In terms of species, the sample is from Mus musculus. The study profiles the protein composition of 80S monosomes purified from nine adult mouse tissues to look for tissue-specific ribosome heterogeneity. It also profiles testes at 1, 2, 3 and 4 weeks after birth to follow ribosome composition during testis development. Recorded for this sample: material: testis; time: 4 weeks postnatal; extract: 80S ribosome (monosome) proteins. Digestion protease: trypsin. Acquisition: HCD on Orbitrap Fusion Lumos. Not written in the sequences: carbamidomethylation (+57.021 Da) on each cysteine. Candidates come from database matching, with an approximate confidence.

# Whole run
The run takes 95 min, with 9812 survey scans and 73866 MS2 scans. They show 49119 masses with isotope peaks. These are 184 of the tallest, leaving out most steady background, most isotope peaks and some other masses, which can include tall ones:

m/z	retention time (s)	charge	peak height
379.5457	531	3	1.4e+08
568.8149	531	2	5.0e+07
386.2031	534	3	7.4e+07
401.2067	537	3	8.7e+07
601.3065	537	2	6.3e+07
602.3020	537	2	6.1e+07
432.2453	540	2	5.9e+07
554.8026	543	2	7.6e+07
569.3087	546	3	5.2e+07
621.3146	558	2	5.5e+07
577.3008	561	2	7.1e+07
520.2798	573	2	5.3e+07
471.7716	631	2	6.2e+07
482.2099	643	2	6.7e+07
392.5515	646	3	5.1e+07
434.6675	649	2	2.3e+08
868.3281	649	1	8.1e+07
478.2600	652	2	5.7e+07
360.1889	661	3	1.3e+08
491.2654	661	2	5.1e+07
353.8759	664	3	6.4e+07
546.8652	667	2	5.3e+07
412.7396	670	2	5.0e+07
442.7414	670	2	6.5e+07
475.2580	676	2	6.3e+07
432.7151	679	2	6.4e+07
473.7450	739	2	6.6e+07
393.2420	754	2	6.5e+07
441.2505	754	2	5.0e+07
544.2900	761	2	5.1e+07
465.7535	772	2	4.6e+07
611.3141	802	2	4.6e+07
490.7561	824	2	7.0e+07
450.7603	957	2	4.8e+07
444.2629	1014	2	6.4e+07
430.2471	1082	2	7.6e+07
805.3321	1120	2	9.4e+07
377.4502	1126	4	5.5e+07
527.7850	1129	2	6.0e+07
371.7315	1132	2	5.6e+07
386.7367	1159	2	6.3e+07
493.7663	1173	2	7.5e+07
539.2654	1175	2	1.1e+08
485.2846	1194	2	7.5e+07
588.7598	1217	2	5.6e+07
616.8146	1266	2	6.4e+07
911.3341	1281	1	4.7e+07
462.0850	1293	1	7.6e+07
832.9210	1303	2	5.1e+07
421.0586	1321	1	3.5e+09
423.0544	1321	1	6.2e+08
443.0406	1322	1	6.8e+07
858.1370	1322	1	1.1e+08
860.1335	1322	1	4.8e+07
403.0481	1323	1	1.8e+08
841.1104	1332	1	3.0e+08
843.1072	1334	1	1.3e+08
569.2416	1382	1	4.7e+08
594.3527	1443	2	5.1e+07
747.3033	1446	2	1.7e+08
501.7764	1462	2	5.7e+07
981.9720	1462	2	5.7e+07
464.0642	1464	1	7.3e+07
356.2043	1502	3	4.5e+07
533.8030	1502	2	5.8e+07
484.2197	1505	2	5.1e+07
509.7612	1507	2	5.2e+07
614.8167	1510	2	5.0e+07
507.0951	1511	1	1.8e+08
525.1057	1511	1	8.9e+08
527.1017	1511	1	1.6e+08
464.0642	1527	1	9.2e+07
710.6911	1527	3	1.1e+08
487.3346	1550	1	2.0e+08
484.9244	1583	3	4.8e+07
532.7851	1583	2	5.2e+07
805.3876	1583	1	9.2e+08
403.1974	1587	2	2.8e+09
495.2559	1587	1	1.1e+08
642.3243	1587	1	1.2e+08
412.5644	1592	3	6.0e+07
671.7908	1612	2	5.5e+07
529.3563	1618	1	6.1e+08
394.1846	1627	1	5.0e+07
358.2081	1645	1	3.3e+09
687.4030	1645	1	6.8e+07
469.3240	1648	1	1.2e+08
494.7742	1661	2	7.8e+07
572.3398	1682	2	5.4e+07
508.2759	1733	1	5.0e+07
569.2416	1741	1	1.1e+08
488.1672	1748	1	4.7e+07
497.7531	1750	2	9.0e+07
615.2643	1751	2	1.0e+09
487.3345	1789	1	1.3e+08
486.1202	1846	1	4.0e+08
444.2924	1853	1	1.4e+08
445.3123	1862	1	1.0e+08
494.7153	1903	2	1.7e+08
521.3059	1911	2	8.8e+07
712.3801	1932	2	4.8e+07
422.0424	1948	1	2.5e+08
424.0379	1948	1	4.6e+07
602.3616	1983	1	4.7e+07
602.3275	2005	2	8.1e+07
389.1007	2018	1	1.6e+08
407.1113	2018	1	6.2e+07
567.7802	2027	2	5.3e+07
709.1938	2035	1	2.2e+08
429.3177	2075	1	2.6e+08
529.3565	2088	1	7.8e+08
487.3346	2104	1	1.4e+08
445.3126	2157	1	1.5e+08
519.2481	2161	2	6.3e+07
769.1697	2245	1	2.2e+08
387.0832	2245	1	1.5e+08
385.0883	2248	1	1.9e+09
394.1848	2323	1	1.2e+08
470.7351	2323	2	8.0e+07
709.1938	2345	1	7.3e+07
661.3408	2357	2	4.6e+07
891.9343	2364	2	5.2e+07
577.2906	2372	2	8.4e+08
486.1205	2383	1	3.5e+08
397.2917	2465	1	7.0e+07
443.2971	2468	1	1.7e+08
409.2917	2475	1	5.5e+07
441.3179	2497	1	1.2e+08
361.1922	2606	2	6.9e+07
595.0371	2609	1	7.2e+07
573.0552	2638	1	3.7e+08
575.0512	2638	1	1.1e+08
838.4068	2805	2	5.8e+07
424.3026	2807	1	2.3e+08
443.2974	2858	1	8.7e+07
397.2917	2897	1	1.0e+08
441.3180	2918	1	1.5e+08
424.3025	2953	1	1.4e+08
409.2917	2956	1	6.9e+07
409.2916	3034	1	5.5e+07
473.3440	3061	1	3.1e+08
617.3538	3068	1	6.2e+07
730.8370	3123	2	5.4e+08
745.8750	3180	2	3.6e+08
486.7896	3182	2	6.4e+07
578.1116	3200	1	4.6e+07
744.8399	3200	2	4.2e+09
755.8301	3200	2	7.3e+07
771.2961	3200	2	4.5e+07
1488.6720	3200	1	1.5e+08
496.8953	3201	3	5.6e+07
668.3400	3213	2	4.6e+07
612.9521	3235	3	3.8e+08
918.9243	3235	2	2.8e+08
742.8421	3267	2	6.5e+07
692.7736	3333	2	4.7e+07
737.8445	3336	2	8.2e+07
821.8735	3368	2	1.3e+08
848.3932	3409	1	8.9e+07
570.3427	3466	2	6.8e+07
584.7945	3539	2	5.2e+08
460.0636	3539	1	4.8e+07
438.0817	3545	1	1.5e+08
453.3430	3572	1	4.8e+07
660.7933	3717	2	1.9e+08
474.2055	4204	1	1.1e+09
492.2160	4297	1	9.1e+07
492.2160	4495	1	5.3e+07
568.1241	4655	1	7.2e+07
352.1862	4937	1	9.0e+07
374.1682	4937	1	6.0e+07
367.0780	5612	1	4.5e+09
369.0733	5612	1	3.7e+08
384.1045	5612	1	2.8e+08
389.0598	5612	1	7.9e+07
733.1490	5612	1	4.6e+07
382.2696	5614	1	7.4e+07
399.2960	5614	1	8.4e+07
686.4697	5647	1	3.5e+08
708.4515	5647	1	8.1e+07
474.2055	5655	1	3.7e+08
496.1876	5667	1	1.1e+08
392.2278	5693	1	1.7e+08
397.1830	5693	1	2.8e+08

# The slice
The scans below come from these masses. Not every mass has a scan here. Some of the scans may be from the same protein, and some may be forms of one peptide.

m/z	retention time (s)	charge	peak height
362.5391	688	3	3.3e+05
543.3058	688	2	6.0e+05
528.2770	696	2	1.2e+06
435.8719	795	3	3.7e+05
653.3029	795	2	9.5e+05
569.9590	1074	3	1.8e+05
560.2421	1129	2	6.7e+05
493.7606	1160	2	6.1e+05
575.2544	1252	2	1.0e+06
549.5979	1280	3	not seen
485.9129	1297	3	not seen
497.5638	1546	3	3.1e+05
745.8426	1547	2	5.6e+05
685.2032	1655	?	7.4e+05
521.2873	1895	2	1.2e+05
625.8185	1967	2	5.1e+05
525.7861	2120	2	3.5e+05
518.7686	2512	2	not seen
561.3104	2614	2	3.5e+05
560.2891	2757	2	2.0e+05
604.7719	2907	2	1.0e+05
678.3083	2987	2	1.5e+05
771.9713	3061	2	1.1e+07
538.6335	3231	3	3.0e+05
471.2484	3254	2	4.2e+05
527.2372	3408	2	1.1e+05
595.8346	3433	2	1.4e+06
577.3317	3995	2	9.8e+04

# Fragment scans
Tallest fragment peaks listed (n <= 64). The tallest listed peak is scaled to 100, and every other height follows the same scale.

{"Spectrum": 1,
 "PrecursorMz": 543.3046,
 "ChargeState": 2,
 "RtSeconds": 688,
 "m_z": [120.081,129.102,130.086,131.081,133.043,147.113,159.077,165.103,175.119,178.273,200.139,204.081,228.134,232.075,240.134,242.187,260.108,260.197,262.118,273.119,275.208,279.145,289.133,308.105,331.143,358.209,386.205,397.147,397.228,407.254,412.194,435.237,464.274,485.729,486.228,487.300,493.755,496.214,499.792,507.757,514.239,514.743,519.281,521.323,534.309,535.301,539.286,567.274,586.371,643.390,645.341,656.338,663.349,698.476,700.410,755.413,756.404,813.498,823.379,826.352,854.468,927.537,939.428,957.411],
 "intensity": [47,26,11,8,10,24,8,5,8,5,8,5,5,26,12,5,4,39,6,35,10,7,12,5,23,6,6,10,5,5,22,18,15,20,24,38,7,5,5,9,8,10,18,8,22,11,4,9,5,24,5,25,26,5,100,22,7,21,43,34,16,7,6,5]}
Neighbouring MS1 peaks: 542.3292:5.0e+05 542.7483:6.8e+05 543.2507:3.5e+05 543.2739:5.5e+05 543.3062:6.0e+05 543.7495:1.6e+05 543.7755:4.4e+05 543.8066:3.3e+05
Potential peptides:
* SANLGGVPSKR: 99%
Assignments: 175.119 = y1, 487.300 = y4, 586.371 = y5, 643.390 = y6, 700.410 = y7, 813.498 = y8, 407.254 = y8^2, 927.537 = y9, 464.274 = y9^2, 499.792 = y10^2, 159.077 = b2, 273.119 = b3, 386.205 = b4, 131.081 = a2, 358.209 = a4, 534.309 = precursor-18^2, 228.134 = internal-LGG

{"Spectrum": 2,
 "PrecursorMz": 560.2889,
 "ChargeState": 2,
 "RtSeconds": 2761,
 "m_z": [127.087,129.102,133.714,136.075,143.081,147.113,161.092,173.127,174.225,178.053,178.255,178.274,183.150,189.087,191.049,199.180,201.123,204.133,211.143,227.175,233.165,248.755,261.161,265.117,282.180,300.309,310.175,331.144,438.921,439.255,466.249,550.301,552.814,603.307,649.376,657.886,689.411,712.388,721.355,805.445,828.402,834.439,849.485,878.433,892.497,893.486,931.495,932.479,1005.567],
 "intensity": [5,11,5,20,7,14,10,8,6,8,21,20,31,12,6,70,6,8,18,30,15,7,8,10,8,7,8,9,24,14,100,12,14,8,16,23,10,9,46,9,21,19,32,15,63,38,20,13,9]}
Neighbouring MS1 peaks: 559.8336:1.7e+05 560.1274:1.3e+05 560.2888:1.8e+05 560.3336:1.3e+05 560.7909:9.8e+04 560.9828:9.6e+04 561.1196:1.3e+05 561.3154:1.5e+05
Potential peptides:
* STPLAMSDLGK: 99%
Assignments: 147.113 = y1, 204.133 = y2, 721.355 = y7, 834.439 = y8, 931.495 = y9, 466.249 = y9^2, 189.087 = b2, 129.102 = y1-18, 161.092 = a2, 282.180 = internal-PLA

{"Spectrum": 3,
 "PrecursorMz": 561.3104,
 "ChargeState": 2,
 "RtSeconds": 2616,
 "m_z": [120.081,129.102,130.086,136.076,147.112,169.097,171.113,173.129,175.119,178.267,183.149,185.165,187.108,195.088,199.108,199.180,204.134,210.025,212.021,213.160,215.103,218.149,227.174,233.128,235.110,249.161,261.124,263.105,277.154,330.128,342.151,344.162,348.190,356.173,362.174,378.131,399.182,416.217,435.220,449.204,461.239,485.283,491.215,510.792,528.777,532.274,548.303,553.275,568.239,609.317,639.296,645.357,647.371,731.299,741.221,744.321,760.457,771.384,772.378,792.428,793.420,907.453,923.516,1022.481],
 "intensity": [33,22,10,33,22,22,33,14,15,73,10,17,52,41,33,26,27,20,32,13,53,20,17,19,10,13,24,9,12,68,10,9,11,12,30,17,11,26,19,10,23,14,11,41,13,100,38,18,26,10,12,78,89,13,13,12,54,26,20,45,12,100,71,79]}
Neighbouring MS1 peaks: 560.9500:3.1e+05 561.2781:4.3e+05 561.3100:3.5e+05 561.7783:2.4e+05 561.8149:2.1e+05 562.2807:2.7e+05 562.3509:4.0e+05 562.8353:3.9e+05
Potential peptides:
* TPYIVLSGSGK: 99%
Assignments: 147.112 = y1, 204.134 = y2, 348.190 = y4, 435.220 = y5, 548.303 = y6, 647.371 = y7, 760.457 = y8, 923.516 = y9, 510.792 = y10^2, 199.108 = b2, 362.174 = b3, 129.102 = y1-18, 130.086 = y1-17, 187.108 = y2-17, 344.162 = b3-18, 171.113 = a2, 136.076 = immonium Y

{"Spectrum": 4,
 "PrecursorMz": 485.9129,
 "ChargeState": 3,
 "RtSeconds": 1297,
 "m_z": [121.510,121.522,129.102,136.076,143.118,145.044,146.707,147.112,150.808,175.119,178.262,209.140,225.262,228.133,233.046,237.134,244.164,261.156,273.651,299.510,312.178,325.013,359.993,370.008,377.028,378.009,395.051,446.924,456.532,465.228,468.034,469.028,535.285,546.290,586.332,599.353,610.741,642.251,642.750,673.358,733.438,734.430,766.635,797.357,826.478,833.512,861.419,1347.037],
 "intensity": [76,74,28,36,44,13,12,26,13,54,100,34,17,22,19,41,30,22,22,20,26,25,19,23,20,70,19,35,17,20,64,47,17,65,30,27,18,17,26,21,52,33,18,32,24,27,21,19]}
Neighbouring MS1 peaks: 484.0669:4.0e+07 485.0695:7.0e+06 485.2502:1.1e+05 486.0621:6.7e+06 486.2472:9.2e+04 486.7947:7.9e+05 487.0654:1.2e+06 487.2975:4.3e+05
Potential peptides:
* LNVHMDSIPHHR: 80%
Assignments: 175.119 = y1, 312.178 = y2, 546.290 = y4, 273.651 = y4^2, 861.419 = y7, 228.133 = b2, 797.357 = b7

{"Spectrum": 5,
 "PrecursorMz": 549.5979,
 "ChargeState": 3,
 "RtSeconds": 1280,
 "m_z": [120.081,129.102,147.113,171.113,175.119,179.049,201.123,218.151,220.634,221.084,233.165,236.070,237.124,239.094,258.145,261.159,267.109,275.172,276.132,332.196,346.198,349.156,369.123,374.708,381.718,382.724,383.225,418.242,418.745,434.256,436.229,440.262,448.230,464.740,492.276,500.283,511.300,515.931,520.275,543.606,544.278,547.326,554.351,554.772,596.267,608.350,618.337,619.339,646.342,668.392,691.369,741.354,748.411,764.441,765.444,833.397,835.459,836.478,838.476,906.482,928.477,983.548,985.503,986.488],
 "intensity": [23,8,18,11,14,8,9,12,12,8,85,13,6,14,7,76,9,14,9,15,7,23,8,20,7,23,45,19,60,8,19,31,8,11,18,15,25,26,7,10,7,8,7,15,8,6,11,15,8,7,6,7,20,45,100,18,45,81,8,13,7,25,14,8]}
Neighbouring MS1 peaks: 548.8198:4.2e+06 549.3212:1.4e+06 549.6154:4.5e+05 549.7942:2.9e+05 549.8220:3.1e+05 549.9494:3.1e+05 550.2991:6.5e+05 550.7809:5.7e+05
Potential peptides:
* HETLDSSDSQIMKR: 50%
Assignments: 175.119 = y1, 434.256 = y3, 381.718 = y6^2, 267.109 = b2, 596.267 = b5

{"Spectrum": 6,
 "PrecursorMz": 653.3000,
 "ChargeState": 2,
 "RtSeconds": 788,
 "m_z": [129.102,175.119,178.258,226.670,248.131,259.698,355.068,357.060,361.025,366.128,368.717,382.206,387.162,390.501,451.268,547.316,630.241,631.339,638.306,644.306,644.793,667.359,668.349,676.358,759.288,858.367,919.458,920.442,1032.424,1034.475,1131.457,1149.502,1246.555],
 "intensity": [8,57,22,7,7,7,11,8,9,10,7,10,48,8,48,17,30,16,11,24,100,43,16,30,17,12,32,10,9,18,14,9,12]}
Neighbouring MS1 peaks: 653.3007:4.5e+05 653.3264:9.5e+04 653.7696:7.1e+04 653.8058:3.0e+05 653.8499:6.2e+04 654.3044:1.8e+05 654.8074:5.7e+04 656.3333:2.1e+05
Potential peptides:
* RDDQDEVSSVR: 90%
Assignments: 175.119 = y1, 547.316 = y5, 676.358 = y6, 919.458 = y8, 1034.475 = y9, 1149.502 = y10, 387.162 = b3, 630.241 = b5, 759.288 = b6, 858.367 = b7, 1032.424 = b9, 644.306 = precursor-18^2, 644.793 = precursor-17^2

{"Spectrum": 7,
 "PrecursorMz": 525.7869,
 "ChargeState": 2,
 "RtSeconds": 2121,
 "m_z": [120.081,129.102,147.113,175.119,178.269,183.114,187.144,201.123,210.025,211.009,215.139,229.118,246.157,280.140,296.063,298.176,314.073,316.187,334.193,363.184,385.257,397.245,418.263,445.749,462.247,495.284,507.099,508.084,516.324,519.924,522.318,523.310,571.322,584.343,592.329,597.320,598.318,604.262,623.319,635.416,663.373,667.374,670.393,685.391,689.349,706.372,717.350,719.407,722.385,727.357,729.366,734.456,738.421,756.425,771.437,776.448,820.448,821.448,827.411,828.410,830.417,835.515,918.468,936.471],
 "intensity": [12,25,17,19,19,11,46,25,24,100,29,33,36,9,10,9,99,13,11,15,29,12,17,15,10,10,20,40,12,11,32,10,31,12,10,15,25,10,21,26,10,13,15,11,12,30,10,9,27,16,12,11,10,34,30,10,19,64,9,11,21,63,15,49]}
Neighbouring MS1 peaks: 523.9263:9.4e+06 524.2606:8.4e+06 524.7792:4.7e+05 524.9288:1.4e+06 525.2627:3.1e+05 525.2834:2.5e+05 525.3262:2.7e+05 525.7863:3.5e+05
Potential peptides:
* LDVVNAYQK selected as M+1: 99%
Assignments: 147.113 = y1, 623.319 = y5, 722.385 = y6, 821.448 = y7, 936.471 = y8, 229.118 = b2, 129.102 = y1-18, 918.468 = y8-18, 201.123 = a2

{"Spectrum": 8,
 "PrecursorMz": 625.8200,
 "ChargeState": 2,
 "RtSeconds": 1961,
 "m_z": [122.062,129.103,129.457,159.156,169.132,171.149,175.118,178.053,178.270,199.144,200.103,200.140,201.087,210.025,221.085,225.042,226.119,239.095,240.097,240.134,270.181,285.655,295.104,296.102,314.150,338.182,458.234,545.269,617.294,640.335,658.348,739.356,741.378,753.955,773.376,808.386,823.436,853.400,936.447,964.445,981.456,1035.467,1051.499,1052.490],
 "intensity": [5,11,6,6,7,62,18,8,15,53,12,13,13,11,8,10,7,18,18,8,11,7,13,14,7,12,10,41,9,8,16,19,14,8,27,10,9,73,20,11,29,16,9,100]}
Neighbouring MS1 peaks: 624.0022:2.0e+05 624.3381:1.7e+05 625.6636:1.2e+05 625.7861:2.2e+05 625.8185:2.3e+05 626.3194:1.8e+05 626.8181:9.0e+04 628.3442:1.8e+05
Potential peptides:
* VVAQNICQYR: 99%
Assignments: 175.118 = y1, 338.182 = y2, 739.356 = y5, 853.400 = y6, 981.456 = y7, 1052.490 = y8, 199.144 = b2, 270.181 = b3, 1035.467 = y8-17, 171.149 = a2, 200.103 = internal-AQ
Likely co-fragmented peptide: AENYDISPADR (2+), giving 201.087 = b2, 458.234 = y4, 545.269 = y5, 658.348 = y6, 773.376 = y7, 936.447 = y8

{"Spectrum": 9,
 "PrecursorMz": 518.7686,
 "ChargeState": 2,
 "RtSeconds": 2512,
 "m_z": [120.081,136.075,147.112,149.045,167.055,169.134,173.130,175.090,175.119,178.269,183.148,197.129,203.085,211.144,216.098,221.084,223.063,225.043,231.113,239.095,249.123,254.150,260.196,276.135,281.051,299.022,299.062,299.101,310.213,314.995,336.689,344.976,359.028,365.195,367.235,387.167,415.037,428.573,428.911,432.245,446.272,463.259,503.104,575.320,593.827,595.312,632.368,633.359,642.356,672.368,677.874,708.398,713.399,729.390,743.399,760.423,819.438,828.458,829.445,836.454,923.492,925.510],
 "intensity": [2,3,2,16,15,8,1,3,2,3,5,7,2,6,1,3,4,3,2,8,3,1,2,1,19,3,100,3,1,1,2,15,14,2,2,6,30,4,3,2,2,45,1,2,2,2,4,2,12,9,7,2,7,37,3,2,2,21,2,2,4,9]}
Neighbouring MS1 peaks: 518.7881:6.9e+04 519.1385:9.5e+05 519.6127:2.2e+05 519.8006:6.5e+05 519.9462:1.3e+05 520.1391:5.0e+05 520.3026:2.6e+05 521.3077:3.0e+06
Potential peptides: unknown

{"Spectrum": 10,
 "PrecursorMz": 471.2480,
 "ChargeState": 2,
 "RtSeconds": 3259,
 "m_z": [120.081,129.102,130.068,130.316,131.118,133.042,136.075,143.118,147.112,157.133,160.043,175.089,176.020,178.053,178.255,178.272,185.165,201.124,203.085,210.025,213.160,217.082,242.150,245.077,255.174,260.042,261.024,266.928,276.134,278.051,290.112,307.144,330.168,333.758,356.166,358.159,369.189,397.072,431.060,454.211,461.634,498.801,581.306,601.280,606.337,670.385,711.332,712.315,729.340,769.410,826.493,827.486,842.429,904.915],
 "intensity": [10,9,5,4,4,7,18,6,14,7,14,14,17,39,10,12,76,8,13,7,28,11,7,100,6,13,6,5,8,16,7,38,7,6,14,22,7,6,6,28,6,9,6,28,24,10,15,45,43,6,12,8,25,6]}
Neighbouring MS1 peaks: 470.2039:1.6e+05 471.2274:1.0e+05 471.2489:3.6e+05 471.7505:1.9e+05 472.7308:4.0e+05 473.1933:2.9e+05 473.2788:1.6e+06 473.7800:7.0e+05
Potential peptides:
* VLQFFCK: 99%
Assignments: 147.112 = y1, 307.144 = y2, 454.211 = y3, 601.280 = y4, 729.340 = y5, 842.429 = y6, 213.160 = b2, 129.102 = y1-18, 712.315 = y5-17, 185.165 = a2, 120.081 = immonium F, 133.042 = immonium C(cam)

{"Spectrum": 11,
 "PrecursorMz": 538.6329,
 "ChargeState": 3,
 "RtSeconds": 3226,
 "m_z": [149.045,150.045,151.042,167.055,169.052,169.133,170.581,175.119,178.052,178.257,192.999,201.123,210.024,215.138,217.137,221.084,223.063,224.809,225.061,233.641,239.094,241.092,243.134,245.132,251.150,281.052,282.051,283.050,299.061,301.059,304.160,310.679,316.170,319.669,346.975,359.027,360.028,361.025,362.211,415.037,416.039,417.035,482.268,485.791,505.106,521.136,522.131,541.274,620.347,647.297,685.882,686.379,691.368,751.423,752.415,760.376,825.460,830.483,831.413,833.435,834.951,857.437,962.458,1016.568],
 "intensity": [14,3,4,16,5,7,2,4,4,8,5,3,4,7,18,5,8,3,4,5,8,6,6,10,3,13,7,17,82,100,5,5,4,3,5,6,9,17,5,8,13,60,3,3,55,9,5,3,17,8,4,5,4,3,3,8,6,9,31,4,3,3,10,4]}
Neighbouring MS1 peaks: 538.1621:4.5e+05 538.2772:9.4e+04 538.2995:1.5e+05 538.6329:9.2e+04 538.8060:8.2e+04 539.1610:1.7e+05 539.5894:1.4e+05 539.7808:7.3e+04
Potential peptides:
* IEPEKWPIPGPPPR selected as M+1: 55%
Assignments: 175.119 = y1, 233.641 = y4^2, 620.347 = y6, 310.679 = y6^2, 830.483 = y8, 1016.568 = y9, 685.882 = y12^2, 243.134 = b2, 215.138 = a2, 686.379 = y12^2 M+1

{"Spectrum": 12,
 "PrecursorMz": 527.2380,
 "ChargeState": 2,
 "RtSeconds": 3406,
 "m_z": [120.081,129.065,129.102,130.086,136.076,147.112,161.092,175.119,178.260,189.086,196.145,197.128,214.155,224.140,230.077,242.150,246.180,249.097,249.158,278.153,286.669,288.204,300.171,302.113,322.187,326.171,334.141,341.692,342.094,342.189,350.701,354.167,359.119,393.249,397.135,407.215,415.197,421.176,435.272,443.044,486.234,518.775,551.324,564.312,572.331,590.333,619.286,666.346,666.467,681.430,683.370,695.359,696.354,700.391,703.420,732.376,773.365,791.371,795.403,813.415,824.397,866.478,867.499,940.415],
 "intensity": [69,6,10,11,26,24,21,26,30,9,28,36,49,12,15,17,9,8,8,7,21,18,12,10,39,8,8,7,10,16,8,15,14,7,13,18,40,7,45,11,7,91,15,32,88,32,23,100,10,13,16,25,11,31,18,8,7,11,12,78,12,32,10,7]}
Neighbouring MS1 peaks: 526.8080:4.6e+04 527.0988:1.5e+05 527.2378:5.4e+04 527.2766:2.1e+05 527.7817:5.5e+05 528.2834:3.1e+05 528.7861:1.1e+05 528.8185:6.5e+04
Potential peptides:
* DNEMFEIR: 98%
Assignments: 175.119 = y1, 288.204 = y2, 564.312 = y4, 695.359 = y5, 824.397 = y6, 230.077 = b2, 359.119 = b3, 342.094 = b3-17, 120.081 = immonium F

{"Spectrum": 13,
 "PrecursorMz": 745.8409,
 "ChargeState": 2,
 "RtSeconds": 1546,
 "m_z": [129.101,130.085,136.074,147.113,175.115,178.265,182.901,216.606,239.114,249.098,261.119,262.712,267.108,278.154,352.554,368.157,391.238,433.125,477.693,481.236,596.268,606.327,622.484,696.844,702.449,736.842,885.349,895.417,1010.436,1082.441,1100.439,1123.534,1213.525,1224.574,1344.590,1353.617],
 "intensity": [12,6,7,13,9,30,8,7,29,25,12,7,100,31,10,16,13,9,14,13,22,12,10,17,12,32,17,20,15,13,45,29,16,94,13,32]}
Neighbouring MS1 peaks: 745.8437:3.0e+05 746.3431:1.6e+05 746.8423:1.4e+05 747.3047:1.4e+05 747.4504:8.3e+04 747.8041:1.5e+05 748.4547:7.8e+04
Potential peptides:
* HETLDSSDSQIMK: 99%
Assignments: 147.113 = y1, 278.154 = y2, 391.238 = y3, 606.327 = y5, 895.417 = y8, 1010.436 = y9, 1123.534 = y10, 1224.574 = y11, 1353.617 = y12, 267.108 = b2, 368.157 = b3, 481.236 = b4, 596.268 = b5, 885.349 = b8, 1100.439 = b10, 1213.525 = b11, 1344.590 = b12, 129.101 = y1-18, 130.085 = y1-17, 249.098 = b2-18, 477.693 = b9-18^2, 1082.441 = b10-18, 239.114 = a2, 736.842 = precursor-18^2

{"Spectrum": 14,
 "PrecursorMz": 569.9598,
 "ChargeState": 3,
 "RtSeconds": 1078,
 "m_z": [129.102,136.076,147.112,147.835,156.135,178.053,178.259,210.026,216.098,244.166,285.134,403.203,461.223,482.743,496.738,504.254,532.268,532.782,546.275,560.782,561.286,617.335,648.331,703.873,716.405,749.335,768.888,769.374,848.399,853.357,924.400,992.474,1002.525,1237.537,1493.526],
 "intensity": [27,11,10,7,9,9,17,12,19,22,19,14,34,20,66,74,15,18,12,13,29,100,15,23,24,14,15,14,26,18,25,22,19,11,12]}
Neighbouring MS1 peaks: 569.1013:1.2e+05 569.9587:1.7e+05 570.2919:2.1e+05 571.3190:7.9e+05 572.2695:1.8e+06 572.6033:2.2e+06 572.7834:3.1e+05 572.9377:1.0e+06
Potential peptides:
* FHQLHGSNAVITNGGR: 90%
Assignments: 403.203 = y4, 504.254 = y5, 617.335 = y6, 716.405 = y7, 648.331 = y13^2, 285.134 = b2, 461.223 = b8^2, 992.474 = b9, 496.738 = b9^2, 546.275 = b10^2, 703.873 = y14-17^2, 216.098 = internal-TN

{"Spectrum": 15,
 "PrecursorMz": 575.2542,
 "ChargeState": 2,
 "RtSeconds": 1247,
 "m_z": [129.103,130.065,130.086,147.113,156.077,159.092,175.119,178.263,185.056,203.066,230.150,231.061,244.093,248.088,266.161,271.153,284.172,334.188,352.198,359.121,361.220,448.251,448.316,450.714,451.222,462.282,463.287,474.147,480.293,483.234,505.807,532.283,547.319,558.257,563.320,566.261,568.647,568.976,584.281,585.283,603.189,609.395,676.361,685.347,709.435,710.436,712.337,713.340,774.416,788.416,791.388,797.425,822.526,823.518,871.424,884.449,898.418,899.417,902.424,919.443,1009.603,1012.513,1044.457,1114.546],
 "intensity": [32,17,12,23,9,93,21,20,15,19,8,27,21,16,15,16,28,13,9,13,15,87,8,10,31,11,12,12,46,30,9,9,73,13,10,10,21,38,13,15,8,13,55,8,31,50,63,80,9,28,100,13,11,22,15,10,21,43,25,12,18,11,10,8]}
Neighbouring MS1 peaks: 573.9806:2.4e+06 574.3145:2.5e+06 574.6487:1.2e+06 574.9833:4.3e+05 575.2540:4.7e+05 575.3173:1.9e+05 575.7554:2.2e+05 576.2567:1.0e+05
Relative to scan 6, this peptide measures about 156.09 Da lighter. Shared peaks include that scan's y1, y5, y6 and y8. Shifted by that mass: scan 6's b5 to 474.147 (b4 here), b6 to 603.189 (b5 here).
Potential peptides:
* DDQDEVSSVR: 99%
Assignments: 175.119 = y1, 361.220 = y3, 448.251 = y4, 547.319 = y5, 676.361 = y6, 791.388 = y7, 919.443 = y8, 231.061 = b2, 359.121 = b3, 474.147 = b4, 603.189 = b5, 902.424 = y8-17, 451.222 = y8-18^2, 203.066 = a2

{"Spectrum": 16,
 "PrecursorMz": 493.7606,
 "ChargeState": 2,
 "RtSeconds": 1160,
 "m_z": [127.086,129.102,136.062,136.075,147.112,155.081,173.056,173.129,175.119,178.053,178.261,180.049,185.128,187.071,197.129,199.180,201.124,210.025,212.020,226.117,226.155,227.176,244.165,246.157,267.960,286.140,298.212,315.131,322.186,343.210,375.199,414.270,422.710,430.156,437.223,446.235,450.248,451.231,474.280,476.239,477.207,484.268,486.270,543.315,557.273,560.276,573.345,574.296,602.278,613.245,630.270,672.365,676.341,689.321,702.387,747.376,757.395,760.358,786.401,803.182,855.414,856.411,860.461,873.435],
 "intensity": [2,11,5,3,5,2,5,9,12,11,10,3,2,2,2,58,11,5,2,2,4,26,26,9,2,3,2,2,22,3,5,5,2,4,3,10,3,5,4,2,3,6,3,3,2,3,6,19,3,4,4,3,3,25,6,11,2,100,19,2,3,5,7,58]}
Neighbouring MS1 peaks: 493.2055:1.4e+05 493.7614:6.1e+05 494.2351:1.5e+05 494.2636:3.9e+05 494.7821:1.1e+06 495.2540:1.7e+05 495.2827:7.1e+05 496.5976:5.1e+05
Potential peptides:
* ISNEEGIPK: 99%
Assignments: 147.112 = y1, 244.165 = y2, 414.270 = y4, 543.315 = y5, 672.365 = y6, 786.401 = y7, 873.435 = y8, 437.223 = y8^2, 201.124 = b2, 630.270 = b6, 129.102 = y1-18, 226.155 = y2-18, 855.414 = y8-18, 856.411 = y8-17, 613.245 = b6-17, 173.129 = a2, 602.278 = a6, 430.156 = internal-NEEG
Likely co-fragmented peptide: LLADQAEAR (2+), giving 175.119 = y1, 227.176 = b2, 246.157 = y2, 298.212 = b3, 375.199 = y3, 446.235 = y4, 574.296 = y5, 689.321 = y6, 760.358 = y7

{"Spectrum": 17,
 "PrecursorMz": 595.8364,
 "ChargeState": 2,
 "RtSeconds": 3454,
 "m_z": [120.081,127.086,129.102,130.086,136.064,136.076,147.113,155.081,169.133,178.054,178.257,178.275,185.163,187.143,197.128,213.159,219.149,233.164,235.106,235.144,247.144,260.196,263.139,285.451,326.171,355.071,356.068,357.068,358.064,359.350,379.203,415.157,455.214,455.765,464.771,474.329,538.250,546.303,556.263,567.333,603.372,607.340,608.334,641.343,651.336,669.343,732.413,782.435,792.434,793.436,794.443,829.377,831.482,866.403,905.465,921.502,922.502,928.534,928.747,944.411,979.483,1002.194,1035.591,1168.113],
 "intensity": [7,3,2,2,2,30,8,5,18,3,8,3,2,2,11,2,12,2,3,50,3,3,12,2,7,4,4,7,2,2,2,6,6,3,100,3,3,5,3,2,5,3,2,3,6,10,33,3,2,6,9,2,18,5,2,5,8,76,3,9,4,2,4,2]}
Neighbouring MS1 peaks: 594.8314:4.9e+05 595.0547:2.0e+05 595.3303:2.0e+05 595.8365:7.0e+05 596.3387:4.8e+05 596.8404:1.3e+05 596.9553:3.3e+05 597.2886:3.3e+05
Potential peptides:
* VYPVEETLLK: 99%
Assignments: 147.113 = y1, 260.196 = y2, 474.329 = y4, 603.372 = y5, 732.413 = y6, 831.482 = y7, 928.534 = y8, 464.771 = y8^2, 546.303 = y9^2, 263.139 = b2, 129.102 = y1-18, 130.086 = y1-17, 455.765 = y8-18^2, 235.144 = a2, 169.133 = internal-PV-28, 197.128 = internal-PV, 326.171 = internal-PVE, 455.214 = internal-PVEE, 556.263 = internal-PVEET, 669.343 = internal-PVEETL, 136.076 = immonium Y

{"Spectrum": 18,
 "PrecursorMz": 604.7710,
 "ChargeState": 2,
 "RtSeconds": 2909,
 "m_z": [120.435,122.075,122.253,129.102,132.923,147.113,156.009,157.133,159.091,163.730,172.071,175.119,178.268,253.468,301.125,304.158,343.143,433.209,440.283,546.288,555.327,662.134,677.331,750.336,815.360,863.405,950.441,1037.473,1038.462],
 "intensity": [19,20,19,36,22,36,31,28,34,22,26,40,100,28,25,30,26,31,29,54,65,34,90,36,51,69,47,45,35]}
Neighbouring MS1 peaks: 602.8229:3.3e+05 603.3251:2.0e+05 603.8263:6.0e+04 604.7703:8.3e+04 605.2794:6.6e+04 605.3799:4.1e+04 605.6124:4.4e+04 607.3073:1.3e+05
Potential peptides:
* GNSSWMLEER: 99%
Assignments: 175.119 = y1, 304.158 = y2, 433.209 = y3, 546.288 = y4, 677.331 = y5, 863.405 = y6, 950.441 = y7, 1037.473 = y8, 172.071 = b2, 159.091 = immonium W

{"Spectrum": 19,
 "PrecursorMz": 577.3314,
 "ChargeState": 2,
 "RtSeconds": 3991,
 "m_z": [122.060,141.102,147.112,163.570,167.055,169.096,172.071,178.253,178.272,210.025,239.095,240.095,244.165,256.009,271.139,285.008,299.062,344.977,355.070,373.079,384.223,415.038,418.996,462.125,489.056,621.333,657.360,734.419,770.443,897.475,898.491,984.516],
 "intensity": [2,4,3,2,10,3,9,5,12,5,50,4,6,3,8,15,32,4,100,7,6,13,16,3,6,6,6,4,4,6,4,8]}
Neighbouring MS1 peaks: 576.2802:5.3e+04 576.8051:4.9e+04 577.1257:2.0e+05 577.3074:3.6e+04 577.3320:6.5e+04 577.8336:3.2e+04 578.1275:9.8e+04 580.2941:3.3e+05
Potential peptides:
* (carb)-QVLLGDQIPK: 40%
Assignments: 147.112 = y1, 244.165 = y2, 657.360 = y6, 770.443 = y7, 172.071 = b1, 271.139 = b2, 384.223 = b3

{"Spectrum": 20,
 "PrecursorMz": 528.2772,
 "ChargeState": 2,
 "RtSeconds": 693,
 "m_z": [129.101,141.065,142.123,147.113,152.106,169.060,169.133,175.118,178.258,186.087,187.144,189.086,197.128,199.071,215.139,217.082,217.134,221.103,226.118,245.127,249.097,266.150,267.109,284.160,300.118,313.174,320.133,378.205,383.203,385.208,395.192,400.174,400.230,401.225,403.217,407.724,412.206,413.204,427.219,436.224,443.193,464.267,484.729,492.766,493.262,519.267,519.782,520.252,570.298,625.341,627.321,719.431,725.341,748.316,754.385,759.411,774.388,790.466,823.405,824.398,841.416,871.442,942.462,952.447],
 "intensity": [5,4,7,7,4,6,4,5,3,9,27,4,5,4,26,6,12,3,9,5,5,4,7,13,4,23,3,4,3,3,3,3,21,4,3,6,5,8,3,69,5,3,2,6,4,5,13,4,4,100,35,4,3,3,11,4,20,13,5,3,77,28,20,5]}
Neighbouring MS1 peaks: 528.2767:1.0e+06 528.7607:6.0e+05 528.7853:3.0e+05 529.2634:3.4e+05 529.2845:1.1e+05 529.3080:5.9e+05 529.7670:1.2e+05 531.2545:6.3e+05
Potential peptides:
* LTSEPQPQR: 99%
Assignments: 175.118 = y1, 400.230 = y3, 625.341 = y5, 313.174 = y5^2, 754.385 = y6, 841.416 = y7, 942.462 = y8, 215.139 = b2, 383.203 = y3-17, 823.405 = y7-18, 412.206 = y7-18^2, 197.128 = b2-18, 284.160 = b3-18, 413.204 = b4-18, 187.144 = a2, 519.267 = precursor-18^2, 189.086 = internal-TS, 199.071 = internal-SE-18, 217.082 = internal-SE, 226.118 = internal-PQ

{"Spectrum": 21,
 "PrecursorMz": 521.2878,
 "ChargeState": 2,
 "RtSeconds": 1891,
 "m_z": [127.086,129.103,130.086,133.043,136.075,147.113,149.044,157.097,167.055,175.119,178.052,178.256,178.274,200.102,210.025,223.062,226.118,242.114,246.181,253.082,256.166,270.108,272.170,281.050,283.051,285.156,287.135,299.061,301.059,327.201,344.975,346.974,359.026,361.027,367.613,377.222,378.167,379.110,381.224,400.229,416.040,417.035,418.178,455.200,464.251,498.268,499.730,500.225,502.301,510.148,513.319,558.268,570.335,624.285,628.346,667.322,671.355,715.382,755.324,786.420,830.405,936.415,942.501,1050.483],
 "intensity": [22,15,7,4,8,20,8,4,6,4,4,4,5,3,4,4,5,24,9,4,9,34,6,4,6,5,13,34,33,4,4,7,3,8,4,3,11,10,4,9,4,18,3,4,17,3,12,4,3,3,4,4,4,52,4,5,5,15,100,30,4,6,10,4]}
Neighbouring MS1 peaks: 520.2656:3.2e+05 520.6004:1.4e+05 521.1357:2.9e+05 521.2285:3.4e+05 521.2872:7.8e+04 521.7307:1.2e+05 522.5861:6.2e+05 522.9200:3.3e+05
Potential peptides:
* VGVASDQLPR: 99%
Assignments: 175.119 = y1, 272.170 = y2, 513.319 = y4, 628.346 = y5, 715.382 = y6, 786.420 = y7, 942.501 = y9, 157.097 = b2, 256.166 = b3, 327.201 = b4, 129.103 = a2
Likely co-fragmented peptide: LTRDETNYGIPQR (3+), giving 400.229 = y3, 570.335 = y5, 830.405 = b7, 1050.483 = b9

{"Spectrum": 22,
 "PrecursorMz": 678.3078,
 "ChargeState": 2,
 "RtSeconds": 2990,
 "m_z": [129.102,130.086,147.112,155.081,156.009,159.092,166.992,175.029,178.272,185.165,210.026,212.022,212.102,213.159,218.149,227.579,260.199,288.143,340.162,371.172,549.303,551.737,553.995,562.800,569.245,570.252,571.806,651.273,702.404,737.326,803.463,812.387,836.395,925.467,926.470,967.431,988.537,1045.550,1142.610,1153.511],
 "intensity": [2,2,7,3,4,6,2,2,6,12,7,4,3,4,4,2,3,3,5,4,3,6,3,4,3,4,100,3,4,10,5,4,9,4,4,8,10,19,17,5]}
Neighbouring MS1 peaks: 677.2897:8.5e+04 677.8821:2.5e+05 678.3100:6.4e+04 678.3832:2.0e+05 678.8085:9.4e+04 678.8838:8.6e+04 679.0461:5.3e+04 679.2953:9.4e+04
Potential peptides:
* TTWMVSSCEVR: 90%
Assignments: 737.326 = y6, 836.395 = y7, 967.431 = y8, 1153.511 = y9, 371.172 = b3-18, 159.092 = immonium W

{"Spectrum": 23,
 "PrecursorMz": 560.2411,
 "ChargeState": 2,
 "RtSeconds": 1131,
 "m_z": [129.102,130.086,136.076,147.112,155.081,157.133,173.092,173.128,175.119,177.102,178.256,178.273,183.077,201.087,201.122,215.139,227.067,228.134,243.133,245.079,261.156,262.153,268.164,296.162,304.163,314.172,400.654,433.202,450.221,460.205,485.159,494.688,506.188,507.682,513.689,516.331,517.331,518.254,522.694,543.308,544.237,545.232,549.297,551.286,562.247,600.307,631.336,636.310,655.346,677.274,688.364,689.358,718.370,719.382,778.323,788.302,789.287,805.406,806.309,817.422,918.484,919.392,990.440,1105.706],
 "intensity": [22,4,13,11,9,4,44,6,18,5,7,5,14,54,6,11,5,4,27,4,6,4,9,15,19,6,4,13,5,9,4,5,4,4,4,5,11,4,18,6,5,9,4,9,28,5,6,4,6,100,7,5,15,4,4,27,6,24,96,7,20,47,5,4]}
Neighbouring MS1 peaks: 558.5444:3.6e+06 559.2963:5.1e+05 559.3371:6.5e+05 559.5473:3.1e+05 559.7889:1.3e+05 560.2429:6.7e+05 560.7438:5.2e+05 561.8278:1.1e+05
Potential peptides:
* EALEDEEER: 99%
Assignments: 175.119 = y1, 304.163 = y2, 433.202 = y3, 562.247 = y4, 677.274 = y5, 806.309 = y6, 919.392 = y7, 460.205 = y7^2, 990.440 = y8, 201.087 = b2, 314.172 = b3, 544.237 = y4-18, 788.302 = y6-18, 789.287 = y6-17, 183.077 = b2-18, 296.162 = b3-18, 173.092 = a2, 215.139 = internal-LE-28, 227.067 = internal-ED-18, 243.133 = internal-LE, 245.079 = internal-ED

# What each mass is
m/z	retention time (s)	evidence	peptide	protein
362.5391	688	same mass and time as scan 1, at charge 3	SANLGGVPSKR	Selenot
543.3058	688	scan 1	SANLGGVPSKR	Selenot
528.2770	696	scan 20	LTSEPQPQR	Rab14
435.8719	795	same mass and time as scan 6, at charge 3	RDDQDEVSSVR	Larp1b
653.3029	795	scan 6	RDDQDEVSSVR	Larp1b
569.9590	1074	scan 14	FHQLHGSNAVITNGGR	Neurl4
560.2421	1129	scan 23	EALEDEEER	Magea13
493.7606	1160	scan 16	ISNEEGIPK	Magea13
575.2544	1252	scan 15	DDQDEVSSVR	Larp1b
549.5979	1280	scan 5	HETLDSSDSQIMKR (only a guess)	Spink2, if the peptide is right
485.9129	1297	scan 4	LNVHMDSIPHHR (uncertain)	Selenot, if the peptide is right
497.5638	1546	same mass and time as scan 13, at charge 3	HETLDSSDSQIMK	Spink2
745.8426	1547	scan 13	HETLDSSDSQIMK	Spink2
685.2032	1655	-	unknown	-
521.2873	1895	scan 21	VGVASDQLPR	Bspry
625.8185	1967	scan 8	VVAQNICQYR	Ccar2
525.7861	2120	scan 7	LDVVNAYQK selected as M+1	Crybg3
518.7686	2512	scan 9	unknown	-
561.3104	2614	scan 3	TPYIVLSGSGK	Sart1
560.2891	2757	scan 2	STPLAMSDLGK	Crybg3
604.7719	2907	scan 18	GNSSWMLEER	Crybg3
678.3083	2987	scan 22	TTWMVSSCEVR	Neurl4
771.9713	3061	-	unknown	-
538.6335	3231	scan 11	IEPEKWPIPGPPPR selected as M+1 (uncertain)	Larp1b, if the peptide is right
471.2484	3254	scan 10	VLQFFCK	Magea13
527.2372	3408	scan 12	DNEMFEIR	Neurl4
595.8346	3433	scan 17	VYPVEETLLK	Larp1b
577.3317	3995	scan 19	(carb)-QVLLGDQIPK (only a guess)	Psmb6, if the peptide is right

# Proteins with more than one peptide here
- Scans 2, 7 and 18: 3 peptides of Beta-gamma crystallin domain containing 3 (Crybg3, A0A338P6N4). These scans cover residues 1275-1284, 1495-1505 and 1745-1753 of its 2952 residues.
- Scans 6, 15 and 17: 3 peptides of La ribonucleoprotein 1B (Larp1b, F6U5V1). These scans cover residues 334-344 and 413-422 of its 541 residues. Scan 11 may belong here too.
- Scans 10, 16 and 23: 3 peptides of MAGE family member A13 (Magea13, Q99PA7). These scans cover residues 165-173, 261-267 and 282-290 of its 320 residues.
- Scans 12, 14 and 22: 3 peptides of Neuralized-like protein 4 (Neurl4, Q5NCX5). These scans cover residues 361-368, 721-736 and 1006-1016 of its 1563 residues.